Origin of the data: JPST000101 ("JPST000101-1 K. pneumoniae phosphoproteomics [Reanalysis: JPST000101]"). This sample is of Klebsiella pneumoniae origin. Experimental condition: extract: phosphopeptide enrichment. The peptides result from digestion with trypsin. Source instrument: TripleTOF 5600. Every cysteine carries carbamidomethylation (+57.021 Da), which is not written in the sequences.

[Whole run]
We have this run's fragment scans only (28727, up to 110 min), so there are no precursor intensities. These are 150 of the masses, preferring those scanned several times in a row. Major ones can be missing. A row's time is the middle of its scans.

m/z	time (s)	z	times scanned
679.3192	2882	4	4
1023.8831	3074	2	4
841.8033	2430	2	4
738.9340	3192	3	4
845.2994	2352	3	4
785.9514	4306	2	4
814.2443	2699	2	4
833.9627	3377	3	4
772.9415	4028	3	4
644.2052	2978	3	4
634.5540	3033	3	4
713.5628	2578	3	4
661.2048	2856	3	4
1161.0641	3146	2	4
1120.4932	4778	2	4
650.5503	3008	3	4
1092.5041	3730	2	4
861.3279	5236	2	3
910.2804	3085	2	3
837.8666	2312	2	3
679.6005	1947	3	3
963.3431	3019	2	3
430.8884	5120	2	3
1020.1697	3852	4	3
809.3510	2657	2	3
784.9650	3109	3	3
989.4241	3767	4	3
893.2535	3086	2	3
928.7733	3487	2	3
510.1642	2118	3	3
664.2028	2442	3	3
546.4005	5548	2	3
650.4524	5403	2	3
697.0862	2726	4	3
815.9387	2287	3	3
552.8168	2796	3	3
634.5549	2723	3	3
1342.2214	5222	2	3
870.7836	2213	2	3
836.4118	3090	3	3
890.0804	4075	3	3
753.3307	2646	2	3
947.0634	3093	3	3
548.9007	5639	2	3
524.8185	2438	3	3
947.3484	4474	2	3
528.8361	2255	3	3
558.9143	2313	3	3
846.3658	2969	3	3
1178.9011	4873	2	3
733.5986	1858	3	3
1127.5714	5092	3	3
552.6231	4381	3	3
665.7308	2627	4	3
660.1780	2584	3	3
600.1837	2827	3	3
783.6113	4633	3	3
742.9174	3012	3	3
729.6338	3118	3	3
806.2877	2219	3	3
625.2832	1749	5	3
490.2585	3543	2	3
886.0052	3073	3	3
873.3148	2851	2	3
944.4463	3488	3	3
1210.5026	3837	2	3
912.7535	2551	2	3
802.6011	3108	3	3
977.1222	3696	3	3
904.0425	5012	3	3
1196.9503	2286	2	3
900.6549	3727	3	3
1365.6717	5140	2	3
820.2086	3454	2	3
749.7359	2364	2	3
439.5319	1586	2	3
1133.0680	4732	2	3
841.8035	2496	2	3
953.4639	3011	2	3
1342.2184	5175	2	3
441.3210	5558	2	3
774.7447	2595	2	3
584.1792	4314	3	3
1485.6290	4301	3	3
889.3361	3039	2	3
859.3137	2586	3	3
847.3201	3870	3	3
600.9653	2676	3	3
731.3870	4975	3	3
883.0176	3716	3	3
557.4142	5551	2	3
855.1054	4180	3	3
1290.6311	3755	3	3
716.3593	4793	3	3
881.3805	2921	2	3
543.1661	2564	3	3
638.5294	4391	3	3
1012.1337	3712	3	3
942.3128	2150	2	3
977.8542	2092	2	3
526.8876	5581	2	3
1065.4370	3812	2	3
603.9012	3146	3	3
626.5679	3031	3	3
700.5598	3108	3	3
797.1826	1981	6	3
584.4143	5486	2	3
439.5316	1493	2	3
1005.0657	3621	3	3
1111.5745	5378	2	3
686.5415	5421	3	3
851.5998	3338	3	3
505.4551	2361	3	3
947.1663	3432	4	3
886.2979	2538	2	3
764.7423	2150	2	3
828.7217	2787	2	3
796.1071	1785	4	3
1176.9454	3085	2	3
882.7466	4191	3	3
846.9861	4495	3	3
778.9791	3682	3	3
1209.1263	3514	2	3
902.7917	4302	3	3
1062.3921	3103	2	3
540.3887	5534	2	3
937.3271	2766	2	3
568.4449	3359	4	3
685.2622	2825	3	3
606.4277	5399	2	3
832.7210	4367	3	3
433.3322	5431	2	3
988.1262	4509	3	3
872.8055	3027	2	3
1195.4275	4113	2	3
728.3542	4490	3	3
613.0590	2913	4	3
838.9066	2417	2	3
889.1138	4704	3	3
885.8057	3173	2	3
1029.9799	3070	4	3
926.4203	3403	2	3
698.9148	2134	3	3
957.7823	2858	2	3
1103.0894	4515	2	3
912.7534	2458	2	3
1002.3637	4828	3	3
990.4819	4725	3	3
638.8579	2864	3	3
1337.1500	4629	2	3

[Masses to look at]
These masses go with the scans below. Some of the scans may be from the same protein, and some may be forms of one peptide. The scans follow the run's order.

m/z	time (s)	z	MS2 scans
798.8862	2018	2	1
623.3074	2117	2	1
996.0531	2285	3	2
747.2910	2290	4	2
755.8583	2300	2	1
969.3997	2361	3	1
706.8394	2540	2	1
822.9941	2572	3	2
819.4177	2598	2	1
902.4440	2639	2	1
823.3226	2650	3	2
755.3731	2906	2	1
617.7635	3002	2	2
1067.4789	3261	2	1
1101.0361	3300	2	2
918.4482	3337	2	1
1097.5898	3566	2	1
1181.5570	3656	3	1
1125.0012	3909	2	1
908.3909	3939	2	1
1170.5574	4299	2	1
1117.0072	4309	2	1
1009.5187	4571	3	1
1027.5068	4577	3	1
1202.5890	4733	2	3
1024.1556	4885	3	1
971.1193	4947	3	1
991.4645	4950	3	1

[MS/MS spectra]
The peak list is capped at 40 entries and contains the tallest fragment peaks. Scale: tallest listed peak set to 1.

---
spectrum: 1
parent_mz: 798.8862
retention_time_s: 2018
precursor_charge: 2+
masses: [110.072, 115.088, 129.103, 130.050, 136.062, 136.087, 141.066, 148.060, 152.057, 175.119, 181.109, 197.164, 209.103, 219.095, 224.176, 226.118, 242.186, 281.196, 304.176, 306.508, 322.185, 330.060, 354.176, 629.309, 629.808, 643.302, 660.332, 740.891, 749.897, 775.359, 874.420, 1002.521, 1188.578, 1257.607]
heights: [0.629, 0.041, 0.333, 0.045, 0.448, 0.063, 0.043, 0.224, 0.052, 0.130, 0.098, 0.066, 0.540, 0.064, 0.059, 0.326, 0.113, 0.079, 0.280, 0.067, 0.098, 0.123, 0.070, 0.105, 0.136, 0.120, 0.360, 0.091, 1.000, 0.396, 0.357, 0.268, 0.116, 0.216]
What each peak is:
mz,ion
749.897,prec-H3PO4²⁺
775.359,y6
660.332,y5
874.420,y7
1002.521,y8
1257.607,y11-H3PO4
629.808,y11-H3PO4²⁺ 13C
175.119,y1
643.302,y5-NH3
1188.578,y10
242.186,b2
629.309,y11-H3PO4²⁺
224.176,b2-H2O
Candidates:
#1 KIS(ph)ADKVDQEVER (confident)

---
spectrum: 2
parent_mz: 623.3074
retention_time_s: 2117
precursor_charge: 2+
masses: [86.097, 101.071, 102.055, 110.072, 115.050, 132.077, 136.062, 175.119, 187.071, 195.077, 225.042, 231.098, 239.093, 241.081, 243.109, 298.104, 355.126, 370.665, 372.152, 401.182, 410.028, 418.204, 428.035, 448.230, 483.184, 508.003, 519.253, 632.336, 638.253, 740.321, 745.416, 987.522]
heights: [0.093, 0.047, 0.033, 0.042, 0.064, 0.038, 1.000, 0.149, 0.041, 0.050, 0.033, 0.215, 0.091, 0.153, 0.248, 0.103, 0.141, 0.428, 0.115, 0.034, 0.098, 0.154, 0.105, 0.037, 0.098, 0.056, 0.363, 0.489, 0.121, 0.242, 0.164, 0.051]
What each peak is:
mz,ion
632.336,y6
519.253,y5
243.109,internal GGQ
231.098,a2
745.416,y7
418.204,y4
241.081,b2-H2O
175.119,y1
355.126,b4-H2O
372.152,internal EGGQ
298.104,b3-H2O
483.184,b5-H2O
86.097,imm. L/I
115.050,internal GG
987.522,y10
101.071,imm. Q
187.071,internal EG
401.182,y4-NH3
102.055,a1
Candidates:
#1 EEGGQILTGGER (confident)

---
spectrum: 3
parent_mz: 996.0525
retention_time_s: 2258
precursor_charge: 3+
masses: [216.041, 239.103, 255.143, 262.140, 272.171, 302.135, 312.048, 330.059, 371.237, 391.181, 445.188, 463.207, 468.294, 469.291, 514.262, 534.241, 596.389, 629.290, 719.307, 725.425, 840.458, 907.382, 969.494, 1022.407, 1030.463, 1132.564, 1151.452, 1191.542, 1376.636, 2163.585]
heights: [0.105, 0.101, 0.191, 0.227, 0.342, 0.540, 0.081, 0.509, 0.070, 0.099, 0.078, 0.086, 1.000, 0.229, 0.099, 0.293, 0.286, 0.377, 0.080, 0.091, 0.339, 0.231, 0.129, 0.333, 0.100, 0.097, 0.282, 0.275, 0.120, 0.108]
What each peak is:
mz,ion
468.294,y4
629.290,b5
272.171,y2
840.458,y7
1022.407,b8
596.389,y5
1151.452,b9
907.382,b7
255.143,y2-NH3
969.494,y8
216.041,imm. Y(ph)
514.262,b4
1132.564,y9
725.425,y6
445.188,b7-H2O²⁺
371.237,y3
Candidates:
#1 VREEDYDDEY(ph)DDDDYEDEKPVPR (confident)

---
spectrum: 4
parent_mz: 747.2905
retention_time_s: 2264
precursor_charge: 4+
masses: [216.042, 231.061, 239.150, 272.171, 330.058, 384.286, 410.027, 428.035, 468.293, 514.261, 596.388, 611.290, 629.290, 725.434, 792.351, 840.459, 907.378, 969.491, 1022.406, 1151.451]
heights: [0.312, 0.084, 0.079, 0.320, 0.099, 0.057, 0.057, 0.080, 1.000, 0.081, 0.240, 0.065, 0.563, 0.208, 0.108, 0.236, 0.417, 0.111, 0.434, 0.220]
The same neutral mass as scan 3, at another charge and at about the same time. Shared peaks include that scan's b8, b9, y2, y4, y5, y6, y7 and y8.
What each peak is:
mz,ion
468.293,y4
629.290,b5
1022.406,b8
907.378,b7
272.171,y2
216.042,imm. Y(ph)
596.388,y5
840.459,y7
1151.451,b9
725.434,y6
969.491,y8
792.351,b6
231.061,internal DD
514.261,b4
239.150,b2-NH3
Candidates:
#1 VREEDYDDEY(ph)DDDDYEDEKPVPR (likely)
#2 VREEDYDDEYDDDDY(ph)EDEKPVPR (unlikely)

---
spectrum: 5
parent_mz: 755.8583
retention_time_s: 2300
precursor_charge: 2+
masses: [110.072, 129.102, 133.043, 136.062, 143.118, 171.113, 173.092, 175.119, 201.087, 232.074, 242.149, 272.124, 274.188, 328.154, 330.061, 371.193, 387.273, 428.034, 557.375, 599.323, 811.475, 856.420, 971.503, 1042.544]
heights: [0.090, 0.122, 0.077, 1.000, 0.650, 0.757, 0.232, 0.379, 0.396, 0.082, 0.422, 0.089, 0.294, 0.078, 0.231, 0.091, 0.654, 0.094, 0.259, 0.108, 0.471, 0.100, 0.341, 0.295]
What each peak is:
mz,ion
171.113,b2
387.273,y3
143.118,a2
811.475,y8-H3PO4
242.149,b3
201.087,internal AE
175.119,y1
971.503,y9-H3PO4
1042.544,y10-H3PO4
274.188,y2
557.375,y5
173.092,internal AE-CO
371.193,b4
272.124,internal AEA
232.074,internal AC
133.043,imm. C(cam)
Candidates:
#1 AVAEACGS(ph)QAVIVR (confident)

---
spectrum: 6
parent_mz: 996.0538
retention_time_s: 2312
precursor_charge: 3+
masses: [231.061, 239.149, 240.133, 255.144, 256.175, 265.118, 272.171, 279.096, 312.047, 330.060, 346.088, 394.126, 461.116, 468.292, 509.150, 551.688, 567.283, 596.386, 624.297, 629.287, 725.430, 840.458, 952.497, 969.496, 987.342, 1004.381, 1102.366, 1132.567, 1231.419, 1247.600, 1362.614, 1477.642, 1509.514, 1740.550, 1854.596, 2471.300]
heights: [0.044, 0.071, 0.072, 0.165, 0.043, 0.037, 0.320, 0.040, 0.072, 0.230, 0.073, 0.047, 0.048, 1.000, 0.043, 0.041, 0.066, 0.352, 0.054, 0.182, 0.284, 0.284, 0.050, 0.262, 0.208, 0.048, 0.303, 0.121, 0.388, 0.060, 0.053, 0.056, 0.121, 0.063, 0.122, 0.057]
The same precursor as scan 3. A modification may sit on another residue here, which would move the fragments between the two sites. The peaks in common include scan 3's b5, y2, y4, y5, y6, y7, y8 and y9.
What each peak is:
mz,ion
468.292,y4
1231.419,b9
596.386,y5
272.171,y2
1102.366,b8
725.430,y6
840.458,y7
969.496,y8
987.342,b7
629.287,b5
255.144,y2-NH3
1854.596,b14
1132.567,y9
1509.514,b11
346.088,internal DDD
239.149,b2-NH3
1247.600,y10
1477.642,y12
624.297,y10²⁺
1362.614,y11
461.116,internal DDDD
394.126,internal YDD
231.061,internal DD
256.175,b2
509.150,internal YDDD
551.688,b8²⁺
279.096,internal YD
Candidates:
#1 VREEDY(ph)DDEYDDDDYEDEKPVPR (confident)

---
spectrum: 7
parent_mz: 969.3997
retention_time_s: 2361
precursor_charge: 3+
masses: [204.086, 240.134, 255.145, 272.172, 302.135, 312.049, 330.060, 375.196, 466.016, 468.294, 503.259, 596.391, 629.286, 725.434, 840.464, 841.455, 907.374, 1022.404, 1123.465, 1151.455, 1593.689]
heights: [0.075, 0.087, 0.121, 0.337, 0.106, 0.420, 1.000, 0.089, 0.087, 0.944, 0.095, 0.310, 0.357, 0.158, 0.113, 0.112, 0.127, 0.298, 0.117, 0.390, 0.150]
Compared with scan 3, the neutral mass is about 79.96 Da lighter. Shared peaks include scan 3's b7, b8, b9, y2, y4, y5, y6 and y7.
What each peak is:
mz,ion
468.294,y4
1151.455,b9
629.286,b5
272.172,y2
596.391,y5
1022.404,b8
725.434,y6
907.374,b7
255.145,y2-NH3
840.464,y7
Candidates:
#1 VREEDYDDEYDDDDYEDEKPVPR (probable)

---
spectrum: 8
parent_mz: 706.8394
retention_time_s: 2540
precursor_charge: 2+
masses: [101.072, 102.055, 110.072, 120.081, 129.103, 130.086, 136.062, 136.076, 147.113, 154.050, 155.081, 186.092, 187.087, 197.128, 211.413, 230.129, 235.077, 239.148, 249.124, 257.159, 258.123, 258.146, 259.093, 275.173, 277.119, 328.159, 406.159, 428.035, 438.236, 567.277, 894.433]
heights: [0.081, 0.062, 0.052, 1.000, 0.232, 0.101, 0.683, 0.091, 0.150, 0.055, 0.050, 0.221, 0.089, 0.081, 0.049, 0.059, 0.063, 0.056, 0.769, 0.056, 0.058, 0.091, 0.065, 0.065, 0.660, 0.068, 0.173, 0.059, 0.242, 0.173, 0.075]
What each peak is:
mz,ion
120.081,imm. F
249.124,a2
277.119,b2
438.236,y3
129.103,y1-H2O
567.277,y4
406.159,b3
147.113,y1
130.086,y1-NH3
136.076,imm. Y
258.146,y2-NH3
101.072,imm. Q
894.433,y7
328.159,internal NNV
259.093,internal EE
275.173,y2
102.055,imm. E
Candidates:
#1 FEELNNVEYQK (confident)

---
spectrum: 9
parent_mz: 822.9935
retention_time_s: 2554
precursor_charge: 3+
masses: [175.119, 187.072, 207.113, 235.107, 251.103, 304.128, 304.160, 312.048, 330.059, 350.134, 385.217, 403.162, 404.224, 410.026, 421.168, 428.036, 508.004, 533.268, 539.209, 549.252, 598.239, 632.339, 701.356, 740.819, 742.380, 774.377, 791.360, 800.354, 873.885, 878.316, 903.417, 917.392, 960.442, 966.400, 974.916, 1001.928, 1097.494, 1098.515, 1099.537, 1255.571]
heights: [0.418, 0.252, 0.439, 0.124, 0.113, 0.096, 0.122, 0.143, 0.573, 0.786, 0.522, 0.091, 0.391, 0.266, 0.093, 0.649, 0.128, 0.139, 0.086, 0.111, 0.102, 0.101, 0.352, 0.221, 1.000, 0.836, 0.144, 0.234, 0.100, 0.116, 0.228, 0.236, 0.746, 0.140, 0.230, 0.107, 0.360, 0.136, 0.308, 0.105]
What each peak is:
mz,ion
350.134,b3
960.442,y10-H3PO4
207.113,internal YA-CO
175.119,y1
404.224,y4
1097.494,y11-H3PO4
701.356,y7-H3PO4
187.072,b2
917.392,y18-H3PO4²⁺
800.354,y16-H3PO4²⁺
974.916,y19-H3PO4²⁺
903.417,y9-H3PO4
966.400,y18²⁺
533.268,y5
235.107,internal YA
549.252,y11-H3PO4²⁺
1255.571,y13-H3PO4
598.239,y11²⁺
632.339,y6
873.885,y17-H3PO4²⁺
421.168,b4
403.162,b4-H2O
Candidates:
#1 ADYADSFTENGTHGSDS(ph)VESAAR (confident)

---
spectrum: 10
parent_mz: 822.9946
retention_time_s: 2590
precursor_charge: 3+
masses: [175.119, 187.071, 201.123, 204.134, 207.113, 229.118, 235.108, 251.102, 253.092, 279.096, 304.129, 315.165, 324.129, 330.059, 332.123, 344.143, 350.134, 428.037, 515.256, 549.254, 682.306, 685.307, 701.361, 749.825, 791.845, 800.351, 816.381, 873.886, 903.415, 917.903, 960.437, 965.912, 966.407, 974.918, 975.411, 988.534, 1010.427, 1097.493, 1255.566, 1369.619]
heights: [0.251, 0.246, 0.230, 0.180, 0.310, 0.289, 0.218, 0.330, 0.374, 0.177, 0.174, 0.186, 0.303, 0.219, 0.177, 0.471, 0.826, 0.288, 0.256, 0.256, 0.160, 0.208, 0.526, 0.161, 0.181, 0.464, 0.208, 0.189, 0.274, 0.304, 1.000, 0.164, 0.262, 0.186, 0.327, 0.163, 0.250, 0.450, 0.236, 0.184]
The same precursor as scan 9. A modification may sit on another residue here, which would move the fragments between the two sites. Shared peaks include scan 9's b2, b3, y1 and y18²⁺.
What each peak is:
mz,ion
960.437,y10-H3PO4
350.134,b3
701.361,y7-H3PO4
800.351,y16-H3PO4²⁺
1097.493,y11-H3PO4
251.102,internal DY-CO
975.411,y19-H3PO4²⁺ 13C
207.113,internal YA-CO
229.118,internal VE
903.415,y9-H3PO4
966.407,y18²⁺
515.256,y5-H3PO4
549.254,y11-H3PO4²⁺
175.119,y1
1010.427,y20-H3PO4²⁺
187.071,b2
1255.566,y13-H3PO4
201.123,internal VE-CO
235.108,internal YA
685.307,y14-H3PO4²⁺
816.381,y8-H3PO4
873.886,y17-H3PO4²⁺
974.918,y19-H3PO4²⁺
1369.619,y14-H3PO4
332.123,b3-H2O
279.096,internal DY
749.825,y15-H3PO4²⁺
Candidates:
#1 ADYADSFTENGTHGSDSVES(ph)AAR (probable)
#2 ADYADSFTENGTHGSDS(ph)VESAAR (unlikely)

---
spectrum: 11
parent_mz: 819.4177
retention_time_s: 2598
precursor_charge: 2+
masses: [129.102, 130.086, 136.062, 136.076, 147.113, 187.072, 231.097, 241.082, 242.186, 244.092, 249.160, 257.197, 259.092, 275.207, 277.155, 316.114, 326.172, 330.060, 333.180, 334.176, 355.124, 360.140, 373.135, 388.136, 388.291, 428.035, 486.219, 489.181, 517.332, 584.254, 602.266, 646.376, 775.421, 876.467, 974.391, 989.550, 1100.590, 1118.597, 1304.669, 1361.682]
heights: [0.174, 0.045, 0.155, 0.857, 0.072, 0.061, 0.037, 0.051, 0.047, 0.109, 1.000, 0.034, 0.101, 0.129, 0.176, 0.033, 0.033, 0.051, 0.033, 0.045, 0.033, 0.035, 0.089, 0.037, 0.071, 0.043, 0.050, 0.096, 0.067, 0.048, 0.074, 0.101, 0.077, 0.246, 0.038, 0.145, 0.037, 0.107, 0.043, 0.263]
What each peak is:
mz,ion
249.160,a2
136.076,imm. Y
1361.682,y12
876.467,y7
277.155,b2
129.102,y1-H2O
989.550,y8
275.207,y2
244.092,internal GGE
1118.597,y9
646.376,y5
259.092,internal EE
489.181,internal TEEE
373.135,internal GGEE
775.421,y6
147.113,y1
388.291,y3
517.332,y4
187.072,internal GE
241.082,internal EE-H2O
242.186,internal IK
130.086,y1-NH3
334.176,b3
1304.669,y11
388.136,internal EEE
1100.590,y9-H2O
231.097,internal TE
360.140,internal TEE
257.197,y2-H2O
316.114,internal GEE
Candidates:
#1 YLGGEELTEEEIKK (confident)

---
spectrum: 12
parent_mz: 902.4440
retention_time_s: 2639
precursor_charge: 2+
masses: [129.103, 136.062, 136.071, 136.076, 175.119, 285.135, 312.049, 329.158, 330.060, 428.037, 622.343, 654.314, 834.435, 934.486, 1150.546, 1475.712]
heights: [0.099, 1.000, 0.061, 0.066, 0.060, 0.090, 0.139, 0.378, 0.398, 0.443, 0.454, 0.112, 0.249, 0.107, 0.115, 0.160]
What each peak is:
mz,ion
329.158,b3
1475.712,y14
1150.546,y11
654.314,b6
934.486,y9
175.119,y1
Candidates:
#1 RGDPLDTDTMIGAQASR (probable)

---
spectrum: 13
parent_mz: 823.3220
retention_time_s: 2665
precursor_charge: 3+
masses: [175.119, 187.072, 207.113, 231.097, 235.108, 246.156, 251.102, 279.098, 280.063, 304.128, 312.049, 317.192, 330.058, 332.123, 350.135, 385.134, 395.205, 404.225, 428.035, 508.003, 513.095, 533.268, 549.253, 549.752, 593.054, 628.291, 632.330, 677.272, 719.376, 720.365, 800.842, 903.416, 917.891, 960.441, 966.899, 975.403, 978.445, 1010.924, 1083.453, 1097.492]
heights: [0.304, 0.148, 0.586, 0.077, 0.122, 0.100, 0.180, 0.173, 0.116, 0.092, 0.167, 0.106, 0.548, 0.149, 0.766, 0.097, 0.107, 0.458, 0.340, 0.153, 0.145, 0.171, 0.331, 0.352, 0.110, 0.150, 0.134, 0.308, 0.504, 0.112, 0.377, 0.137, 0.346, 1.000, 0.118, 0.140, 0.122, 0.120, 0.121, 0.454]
Relative to scan 10, this peptide measures about 0.98 Da heavier. Recurring here: that scan's b2, b3 and y1. Moved by the same mass, divided by the ion's charge: that scan's y18²⁺ to 966.899.
What each peak is:
mz,ion
960.441,y10-H2O
350.135,b3
207.113,internal YA-CO
719.376,y7
404.225,y4
1097.492,y11-H2O
800.842,y16-H3PO4²⁺
549.752,y11-NH3²⁺
917.891,y18-H3PO4²⁺
549.253,y11-H2O²⁺
677.272,y13²⁺
175.119,y1
251.102,internal DY-CO
279.098,internal DY
533.268,y5
628.291,y13-H3PO4²⁺
332.123,b3-H2O
187.072,b2
975.403,y19-H3PO4²⁺
903.416,y9-H2O
632.330,y6
978.445,y10
235.108,internal YA
1010.924,y20-H3PO4²⁺
966.899,y18²⁺
317.192,y3
246.156,y2
231.097,internal TE
Candidates:
#1 ADYADSFTEN(deam)GT(ph)HGSDSVESAAR (probable)

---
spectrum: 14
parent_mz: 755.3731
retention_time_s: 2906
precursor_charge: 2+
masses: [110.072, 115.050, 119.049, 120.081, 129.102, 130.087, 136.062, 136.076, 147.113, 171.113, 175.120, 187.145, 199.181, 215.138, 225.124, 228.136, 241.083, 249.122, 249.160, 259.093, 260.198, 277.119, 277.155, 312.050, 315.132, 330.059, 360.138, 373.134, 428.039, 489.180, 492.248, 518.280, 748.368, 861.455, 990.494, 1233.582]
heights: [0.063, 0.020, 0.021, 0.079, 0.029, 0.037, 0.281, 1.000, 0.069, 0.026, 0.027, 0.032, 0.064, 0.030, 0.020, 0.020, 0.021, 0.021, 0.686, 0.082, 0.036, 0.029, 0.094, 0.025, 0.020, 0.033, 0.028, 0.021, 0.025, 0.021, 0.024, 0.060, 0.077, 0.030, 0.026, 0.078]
Compared with scan 11, this peptide measures about 128.09 Da lighter. Recurring here: that scan's b2 and y1. Moved by the same mass: that scan's y3 to 260.198 (y2 here), y5 to 518.280 (y4 here), y7 to 748.368 (y6 here), y8 to 861.455 (y7 here), y9 to 990.494 (y8 here).
What each peak is:
mz,ion
136.076,imm. Y
249.160,a2
277.155,b2
259.093,internal EE
1233.582,y11
748.368,y6
147.113,y1
518.280,y4
130.087,y1-NH3
260.198,y2
187.145,internal LT-CO
215.138,internal LT
861.455,y7
129.102,y1-H2O
360.138,internal TEE
990.494,y8
171.113,internal LG
373.134,internal GGEE
241.083,internal EE-H2O
489.180,internal TEEE
115.050,internal GG
228.136,internal LGG
Candidates:
#1 YLGGEELTEEEIK (confident)

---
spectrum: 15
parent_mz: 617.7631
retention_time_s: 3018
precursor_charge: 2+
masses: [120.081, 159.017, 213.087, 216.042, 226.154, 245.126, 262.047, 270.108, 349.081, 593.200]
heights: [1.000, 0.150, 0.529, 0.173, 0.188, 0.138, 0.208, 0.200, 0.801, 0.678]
What each peak is:
mz,ion
120.081,imm. F
349.081,y2
593.200,y4
213.087,internal PD
262.047,y1
270.108,internal GPD
226.154,internal PK
216.042,imm. Y(ph)
245.126,internal PF
Candidates:
#1 FGPDPKPFSY(ph) (probable)

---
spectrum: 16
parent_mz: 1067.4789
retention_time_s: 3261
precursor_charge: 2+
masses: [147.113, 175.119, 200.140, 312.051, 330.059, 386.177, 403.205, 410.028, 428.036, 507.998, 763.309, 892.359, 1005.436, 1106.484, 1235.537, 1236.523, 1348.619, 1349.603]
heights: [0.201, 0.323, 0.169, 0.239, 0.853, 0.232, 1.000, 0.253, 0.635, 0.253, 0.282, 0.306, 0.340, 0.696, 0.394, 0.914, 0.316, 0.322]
What each peak is:
mz,ion
403.205,y3
1106.484,y9
1235.537,y10
1005.436,y8
175.119,y1
1348.619,y11
892.359,y7
763.309,y6
386.177,y3-NH3
Candidates:
#1 LTFDGDHLETIENMDNNR (probable)

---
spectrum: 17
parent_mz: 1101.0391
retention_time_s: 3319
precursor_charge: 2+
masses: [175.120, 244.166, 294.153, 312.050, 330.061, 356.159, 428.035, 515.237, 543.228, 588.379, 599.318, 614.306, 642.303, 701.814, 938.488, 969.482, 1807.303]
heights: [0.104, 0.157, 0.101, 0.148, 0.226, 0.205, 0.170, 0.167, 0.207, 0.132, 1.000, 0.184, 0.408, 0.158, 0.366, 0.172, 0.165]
What each peak is:
mz,ion
599.318,y6
642.303,b6
938.488,y9
543.228,b5
356.159,internal PGSN
614.306,a6
969.482,b9
515.237,a5
244.166,y2
Candidates:
#1 GQYGHVVIDMYPLEPGSNPK (probable)

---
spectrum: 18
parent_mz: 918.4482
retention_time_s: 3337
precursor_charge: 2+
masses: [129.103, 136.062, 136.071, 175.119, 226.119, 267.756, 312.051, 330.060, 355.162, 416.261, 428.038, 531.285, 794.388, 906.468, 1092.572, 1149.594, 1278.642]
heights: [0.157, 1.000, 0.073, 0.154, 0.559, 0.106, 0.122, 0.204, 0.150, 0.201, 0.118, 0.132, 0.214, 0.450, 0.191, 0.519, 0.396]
What each peak is:
mz,ion
226.119,internal PQ
1149.594,y10
906.468,y7
1278.642,y11
416.261,y3
1092.572,y9
175.119,y1
355.162,internal PQE
531.285,y4
Candidates:
#1 FANPQEGSVIFDDQIR (probable)

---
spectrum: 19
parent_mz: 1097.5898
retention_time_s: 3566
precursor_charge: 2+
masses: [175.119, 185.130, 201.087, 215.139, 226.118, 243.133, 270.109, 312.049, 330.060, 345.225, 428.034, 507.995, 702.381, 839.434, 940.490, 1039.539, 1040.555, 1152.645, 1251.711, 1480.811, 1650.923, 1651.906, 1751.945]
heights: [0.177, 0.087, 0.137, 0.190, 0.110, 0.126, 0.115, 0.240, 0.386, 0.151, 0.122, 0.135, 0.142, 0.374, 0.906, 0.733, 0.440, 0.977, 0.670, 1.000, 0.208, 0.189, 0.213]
What each peak is:
mz,ion
1480.811,y13
1152.645,y10
940.490,y8
1039.539,y9
1251.711,y11
839.434,y7
1751.945,y16
1650.923,y15
215.139,a2
175.119,y1
345.225,y3
702.381,y6
201.087,internal AE
243.133,b2
185.130,internal LA
Candidates:
#1 ELAETGITQVIVTHEVEVAR (confident)

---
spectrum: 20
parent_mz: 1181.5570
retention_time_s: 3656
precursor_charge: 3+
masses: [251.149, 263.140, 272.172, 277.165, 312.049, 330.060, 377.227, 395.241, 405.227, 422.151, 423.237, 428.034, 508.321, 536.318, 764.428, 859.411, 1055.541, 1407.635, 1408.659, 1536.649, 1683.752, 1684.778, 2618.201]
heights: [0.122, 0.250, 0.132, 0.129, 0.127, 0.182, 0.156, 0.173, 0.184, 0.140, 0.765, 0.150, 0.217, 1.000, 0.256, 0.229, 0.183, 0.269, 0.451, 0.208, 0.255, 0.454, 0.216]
What each peak is:
mz,ion
536.318,b5
423.237,b4
1407.635,y11
764.428,b7
1683.752,y13
859.411,y6
508.321,a5
405.227,b4-H2O
1055.541,b9
395.241,a4
251.149,internal HI
Candidates:
#1 IATHILDYQDEGKVEFFEGNFTEYEEYKK (probable)

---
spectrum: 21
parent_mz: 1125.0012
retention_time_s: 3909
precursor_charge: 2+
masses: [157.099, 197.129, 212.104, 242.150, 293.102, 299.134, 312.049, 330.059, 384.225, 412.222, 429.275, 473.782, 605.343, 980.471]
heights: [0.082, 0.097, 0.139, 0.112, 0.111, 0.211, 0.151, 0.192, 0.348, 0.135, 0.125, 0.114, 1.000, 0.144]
What each peak is:
mz,ion
384.225,a4
299.134,b3
980.471,y8
412.222,b4
157.099,a2
Candidates:
#1 SPNIYFADVM(ox)DGEEEFIEK (possible)

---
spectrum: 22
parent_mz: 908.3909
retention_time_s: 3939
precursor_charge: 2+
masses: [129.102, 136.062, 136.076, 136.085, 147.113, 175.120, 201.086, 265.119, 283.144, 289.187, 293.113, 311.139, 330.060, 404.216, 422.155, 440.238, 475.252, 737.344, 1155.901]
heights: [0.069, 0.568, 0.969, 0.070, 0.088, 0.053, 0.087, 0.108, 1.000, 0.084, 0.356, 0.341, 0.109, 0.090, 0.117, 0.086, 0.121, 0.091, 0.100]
What each peak is:
mz,ion
283.144,a2
136.076,imm. Y
293.113,internal YE
311.139,b2
475.252,y5
422.155,internal YEE
265.119,internal YE-CO
737.344,y7
404.216,y4
147.113,y1
201.086,internal AE
289.187,y3
129.102,y1-H2O
Candidates:
#1 YFYEEFAEFDADAAK (probable)

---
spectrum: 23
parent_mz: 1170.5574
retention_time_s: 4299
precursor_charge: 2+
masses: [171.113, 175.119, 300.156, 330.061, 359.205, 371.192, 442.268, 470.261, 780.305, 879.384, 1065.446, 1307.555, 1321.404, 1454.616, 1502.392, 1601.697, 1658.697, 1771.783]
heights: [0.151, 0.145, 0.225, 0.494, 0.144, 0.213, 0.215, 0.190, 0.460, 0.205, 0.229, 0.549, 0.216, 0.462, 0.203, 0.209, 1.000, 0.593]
What each peak is:
mz,ion
1658.697,y14
1771.783,y15
1307.555,y11
1454.616,y12
780.305,y6
1065.446,y9
300.156,b3
442.268,a5
1601.697,y13
879.384,y7
470.261,b5
171.113,b2
175.119,y1
359.205,y3
Candidates:
#1 AVEGLVLGFFNQGEVCTCPSR (confident)

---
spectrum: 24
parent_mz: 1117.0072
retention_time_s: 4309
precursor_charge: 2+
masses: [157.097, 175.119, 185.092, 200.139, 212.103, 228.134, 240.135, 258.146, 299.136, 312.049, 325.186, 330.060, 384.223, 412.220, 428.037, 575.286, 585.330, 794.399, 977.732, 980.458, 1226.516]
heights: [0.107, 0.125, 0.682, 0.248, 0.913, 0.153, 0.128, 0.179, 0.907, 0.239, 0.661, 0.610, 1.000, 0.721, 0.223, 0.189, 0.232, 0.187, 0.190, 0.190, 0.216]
What each peak is:
mz,ion
384.223,a4
212.103,internal PN
299.136,b3
412.220,b4
185.092,b2
325.186,internal PNI
200.139,internal NI-CO
1226.516,y10
980.458,y8
575.286,b5
794.399,y6
258.146,y2-H2O
228.134,internal NI
157.097,a2
Candidates:
#1 SPNIYFADVMDGEEEFIEK (probable)

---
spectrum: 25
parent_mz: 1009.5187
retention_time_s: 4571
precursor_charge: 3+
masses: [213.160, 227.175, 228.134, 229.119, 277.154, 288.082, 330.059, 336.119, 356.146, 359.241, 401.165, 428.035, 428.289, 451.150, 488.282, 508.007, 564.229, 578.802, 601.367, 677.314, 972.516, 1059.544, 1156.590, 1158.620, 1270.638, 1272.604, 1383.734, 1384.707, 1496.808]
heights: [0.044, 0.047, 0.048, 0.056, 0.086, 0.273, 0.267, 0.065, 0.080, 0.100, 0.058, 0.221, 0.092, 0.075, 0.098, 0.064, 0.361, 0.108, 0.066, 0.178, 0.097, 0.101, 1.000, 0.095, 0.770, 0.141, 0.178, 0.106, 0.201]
What each peak is:
mz,ion
1156.590,y10
1270.638,y11
564.229,b5
288.082,b3
1496.808,y13
1383.734,y12
677.314,b6
578.802,y10²⁺
1059.544,y9
359.241,y3
488.282,y4
972.516,y8
277.154,internal YL
451.150,b4
601.367,y5
336.119,internal GDY
229.119,internal LD
228.134,internal QV
227.175,internal LI
213.160,internal VL
Candidates:
#1 N(deam)GDYLILDAVNNQVLINPSNEQIEALR (probable)

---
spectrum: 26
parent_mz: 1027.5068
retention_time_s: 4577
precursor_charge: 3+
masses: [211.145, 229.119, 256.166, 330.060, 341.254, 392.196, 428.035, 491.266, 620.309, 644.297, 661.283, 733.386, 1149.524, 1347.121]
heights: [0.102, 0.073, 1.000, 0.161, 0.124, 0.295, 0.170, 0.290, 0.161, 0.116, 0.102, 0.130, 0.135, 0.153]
What each peak is:
mz,ion
256.166,b3
392.196,y4
491.266,y5
620.309,y6
1149.524,y11
733.386,y7
229.119,internal EV
Candidates:
#1 LAAISDWTAENVHHAIQATADELEVGMGK at M+3 (possible)
#2 LAAISDWTAEN(deam)VHHAIQATADELEVGMGK at M+2 (unlikely)

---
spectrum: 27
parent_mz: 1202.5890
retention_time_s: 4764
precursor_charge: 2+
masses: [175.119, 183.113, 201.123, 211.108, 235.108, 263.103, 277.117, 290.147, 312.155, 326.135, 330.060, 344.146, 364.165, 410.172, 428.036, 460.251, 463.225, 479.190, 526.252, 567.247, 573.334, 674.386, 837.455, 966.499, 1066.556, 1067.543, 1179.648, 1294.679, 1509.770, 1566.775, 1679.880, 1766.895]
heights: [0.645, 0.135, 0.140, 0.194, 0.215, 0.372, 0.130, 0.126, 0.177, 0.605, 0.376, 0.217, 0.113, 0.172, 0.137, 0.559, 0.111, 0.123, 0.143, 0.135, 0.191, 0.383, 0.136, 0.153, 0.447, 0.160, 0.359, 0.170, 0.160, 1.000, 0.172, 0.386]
What each peak is:
mz,ion
1566.775,y14
175.119,y1
326.135,b3-H2O
460.251,y4
1066.556,y9
1766.895,y16
674.386,y6
263.103,internal DF
1179.648,y10
344.146,b3
235.108,internal FS
211.108,b2-H2O
573.334,y5
410.172,internal DFF
1679.880,y15
1294.679,y11
1509.770,y13
201.123,a2
837.455,y7
290.147,y2
Candidates:
#1 EVDFFSIGTNDLTQYTLAVDR (confident)

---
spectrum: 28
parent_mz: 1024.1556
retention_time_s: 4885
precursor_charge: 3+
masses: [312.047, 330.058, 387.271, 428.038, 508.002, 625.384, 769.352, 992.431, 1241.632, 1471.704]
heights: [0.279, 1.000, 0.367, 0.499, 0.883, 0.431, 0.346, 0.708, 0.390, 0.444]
What each peak is:
mz,ion
992.431,b9
1471.704,y12
625.384,y5
1241.632,y10
387.271,y3
Candidates:
#1 RTDGSPTYNFCVVVDDWDMAITHVIR at M+3 (possible)

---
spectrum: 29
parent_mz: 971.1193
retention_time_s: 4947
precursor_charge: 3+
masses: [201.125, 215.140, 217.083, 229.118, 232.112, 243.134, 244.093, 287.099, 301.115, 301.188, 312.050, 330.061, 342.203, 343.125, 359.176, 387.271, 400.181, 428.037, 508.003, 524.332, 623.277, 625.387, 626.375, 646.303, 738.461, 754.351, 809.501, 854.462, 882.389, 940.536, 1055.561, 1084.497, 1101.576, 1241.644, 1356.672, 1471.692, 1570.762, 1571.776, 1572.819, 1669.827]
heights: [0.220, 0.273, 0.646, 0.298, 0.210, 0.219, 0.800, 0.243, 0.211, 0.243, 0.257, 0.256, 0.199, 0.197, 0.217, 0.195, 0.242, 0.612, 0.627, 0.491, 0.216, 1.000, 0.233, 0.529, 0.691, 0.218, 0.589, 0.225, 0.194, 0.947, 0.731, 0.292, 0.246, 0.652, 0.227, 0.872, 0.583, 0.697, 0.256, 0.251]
What each peak is:
mz,ion
625.387,y5
940.536,y8
1471.692,y12
1055.561,y9
1571.776,y13 13C
738.461,y6
1241.644,y10
217.083,b2
809.501,y7
1570.762,y13
524.332,y4
215.140,internal IT
1669.827,y14
1356.672,y11
359.176,internal CVV
623.277,internal PTYNF
343.125,b4-H2O
387.271,y3
Candidates:
#1 TDGSPTYNFCVVVDDWDMAITHVIR (confident)

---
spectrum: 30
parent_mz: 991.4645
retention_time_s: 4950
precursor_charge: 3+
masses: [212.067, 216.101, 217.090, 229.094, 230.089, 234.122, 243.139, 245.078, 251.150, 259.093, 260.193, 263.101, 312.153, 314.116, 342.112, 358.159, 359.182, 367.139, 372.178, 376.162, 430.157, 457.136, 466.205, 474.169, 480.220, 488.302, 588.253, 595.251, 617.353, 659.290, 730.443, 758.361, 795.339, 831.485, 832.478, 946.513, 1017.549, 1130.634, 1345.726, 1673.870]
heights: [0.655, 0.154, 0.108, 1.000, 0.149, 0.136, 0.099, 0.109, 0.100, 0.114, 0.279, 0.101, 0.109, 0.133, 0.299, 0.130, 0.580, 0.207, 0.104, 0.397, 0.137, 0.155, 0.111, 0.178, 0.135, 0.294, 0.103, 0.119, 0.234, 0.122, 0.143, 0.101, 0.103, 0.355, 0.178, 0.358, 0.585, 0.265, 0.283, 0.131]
What each peak is:
mz,ion
229.094,b2
212.067,b2-NH3
1017.549,y9
376.162,b3
946.513,y8
831.485,y7
1345.726,y12
1130.634,y10
617.353,y5
367.139,internal HND
216.101,internal SQ
730.443,y6
430.157,internal DENA
480.220,internal DIHN
1673.870,y15
358.159,internal EDI
259.093,internal EE
466.205,internal HNDV
245.078,internal DE
372.178,internal LEE
263.101,internal FD
251.150,internal IH
Candidates:
#1 NNFDENAEDIHNDVSQLADTLEEVLK (probable)

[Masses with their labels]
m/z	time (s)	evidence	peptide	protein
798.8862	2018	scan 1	KIS(ph)ADKVDQEVER	ptsI
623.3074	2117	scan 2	EEGGQILTGGER	Aldehyde dehydrogenase (A0A2X3F3K3)
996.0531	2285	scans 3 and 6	VREEDY(ph)DDEYDDDDYEDEKPVPR	mrcB
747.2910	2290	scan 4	VREEDYDDEY(ph)DDDDYEDEKPVPR (site uncertain)	mrcB
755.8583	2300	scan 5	AVAEACGS(ph)QAVIVR	ptsI
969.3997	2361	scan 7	VREEDYDDEYDDDDYEDEKPVPR	mrcB
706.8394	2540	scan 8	FEELNNVEYQK	ettA
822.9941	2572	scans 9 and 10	ADYADSFTENGTHGSDS(ph)VESAAR	ndk
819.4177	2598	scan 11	YLGGEELTEEEIKK	Elongation factor G (A0A2X3DBK0)
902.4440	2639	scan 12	RGDPLDTDTMIGAQASR	Aldehyde dehydrogenase (A0A2X3F3K3)
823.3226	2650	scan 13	ADYADSFTEN(deam)GT(ph)HGSDSVESAAR	ndk
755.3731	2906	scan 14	YLGGEELTEEEIK	Elongation factor G (A0A2X3DBK0)
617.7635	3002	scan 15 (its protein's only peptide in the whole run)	FGPDPKPFSY(ph)	DUF805 domain-containing protein (A0A927DZ96) (rests on one peptide)
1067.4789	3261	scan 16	LTFDGDHLETIENMDNNR	mrcB
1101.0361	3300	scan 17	GQYGHVVIDMYPLEPGSNPK	Elongation factor G (A0A2X3DBK0)
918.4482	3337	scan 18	FANPQEGSVIFDDQIR	gltX (or a close relative)
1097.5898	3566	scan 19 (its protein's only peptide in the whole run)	ELAETGITQVIVTHEVEVAR	Arginine transport system ATP-binding protein (A0A378BGW7) (rests on one peptide)
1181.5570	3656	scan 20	IATHILDYQDEGKVEFFEGNFTEYEEYKK	ettA
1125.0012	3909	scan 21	SPNIYFADVM(ox)DGEEEFIEK (uncertain)	Aldehyde dehydrogenase (A0A2X3F3K3), if the peptide is right
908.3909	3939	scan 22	YFYEEFAEFDADAAK	gltX
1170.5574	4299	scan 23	AVEGLVLGFFNQGEVCTCPSR	Aldehyde dehydrogenase (A0A2X3F3K3)
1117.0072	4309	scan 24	SPNIYFADVMDGEEEFIEK	Aldehyde dehydrogenase (A0A2X3F3K3)
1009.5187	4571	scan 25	N(deam)GDYLILDAVNNQVLINPSNEQIEALR	ptsI
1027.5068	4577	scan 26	LAAISDWTAENVHHAIQATADELEVGMGK at M+3 (uncertain)	gltX, if the peptide is right
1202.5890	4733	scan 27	EVDFFSIGTNDLTQYTLAVDR	ptsI
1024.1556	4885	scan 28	RTDGSPTYNFCVVVDDWDMAITHVIR at M+3 (uncertain)	gltX, if the peptide is right
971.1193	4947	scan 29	TDGSPTYNFCVVVDDWDMAITHVIR	gltX
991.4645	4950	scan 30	NNFDENAEDIHNDVSQLADTLEEVLK	Membrane protein (A0A2X3CV86)

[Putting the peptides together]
- Scans 1, 5, 25 and 27: 4 peptides of Phosphoenolpyruvate-protein phosphotransferase (ptsI, A6TC52). These scans cover residues 30-42, 214-240, 319-332 and 445-465 of its 575 residues.
- Scans 2, 12, 23 and 24: 4 peptides of Aldehyde dehydrogenase (aldB_3, A0A2X3F3K3). These scans cover residues 267-306, 330-346 and 361-372 of its 530 residues. Scan 21 may belong here too.
- Scans 3, 4, 6, 7 and 16: 2 peptides of Penicillin-binding protein 1B (mrcB, A0A086I8Y5). These scans cover residues 28-50 and 173-190 of its 850 residues.
- Scans 8 and 20: 2 peptides of Energy-dependent translational throttle protein EttA (ettA, W9BIU4). These scans cover residues 294-304 and 507-535 of its 555 residues.
- Scans 11, 14 and 17: 3 peptides of Elongation factor G (fusA_2, A0A2X3DBK0). These scans cover residues 237-250 and 513-532 of its 704 residues.
- Scans 18, 22 and 29: 3 peptides of Glutamate--tRNA ligase (gltX, A6TC43). These scans cover residues 142-157, 175-199 and 363-377 of its 472 residues. 1 of the peptides could also come from a close relative. Scans 26 and 28 may belong here too.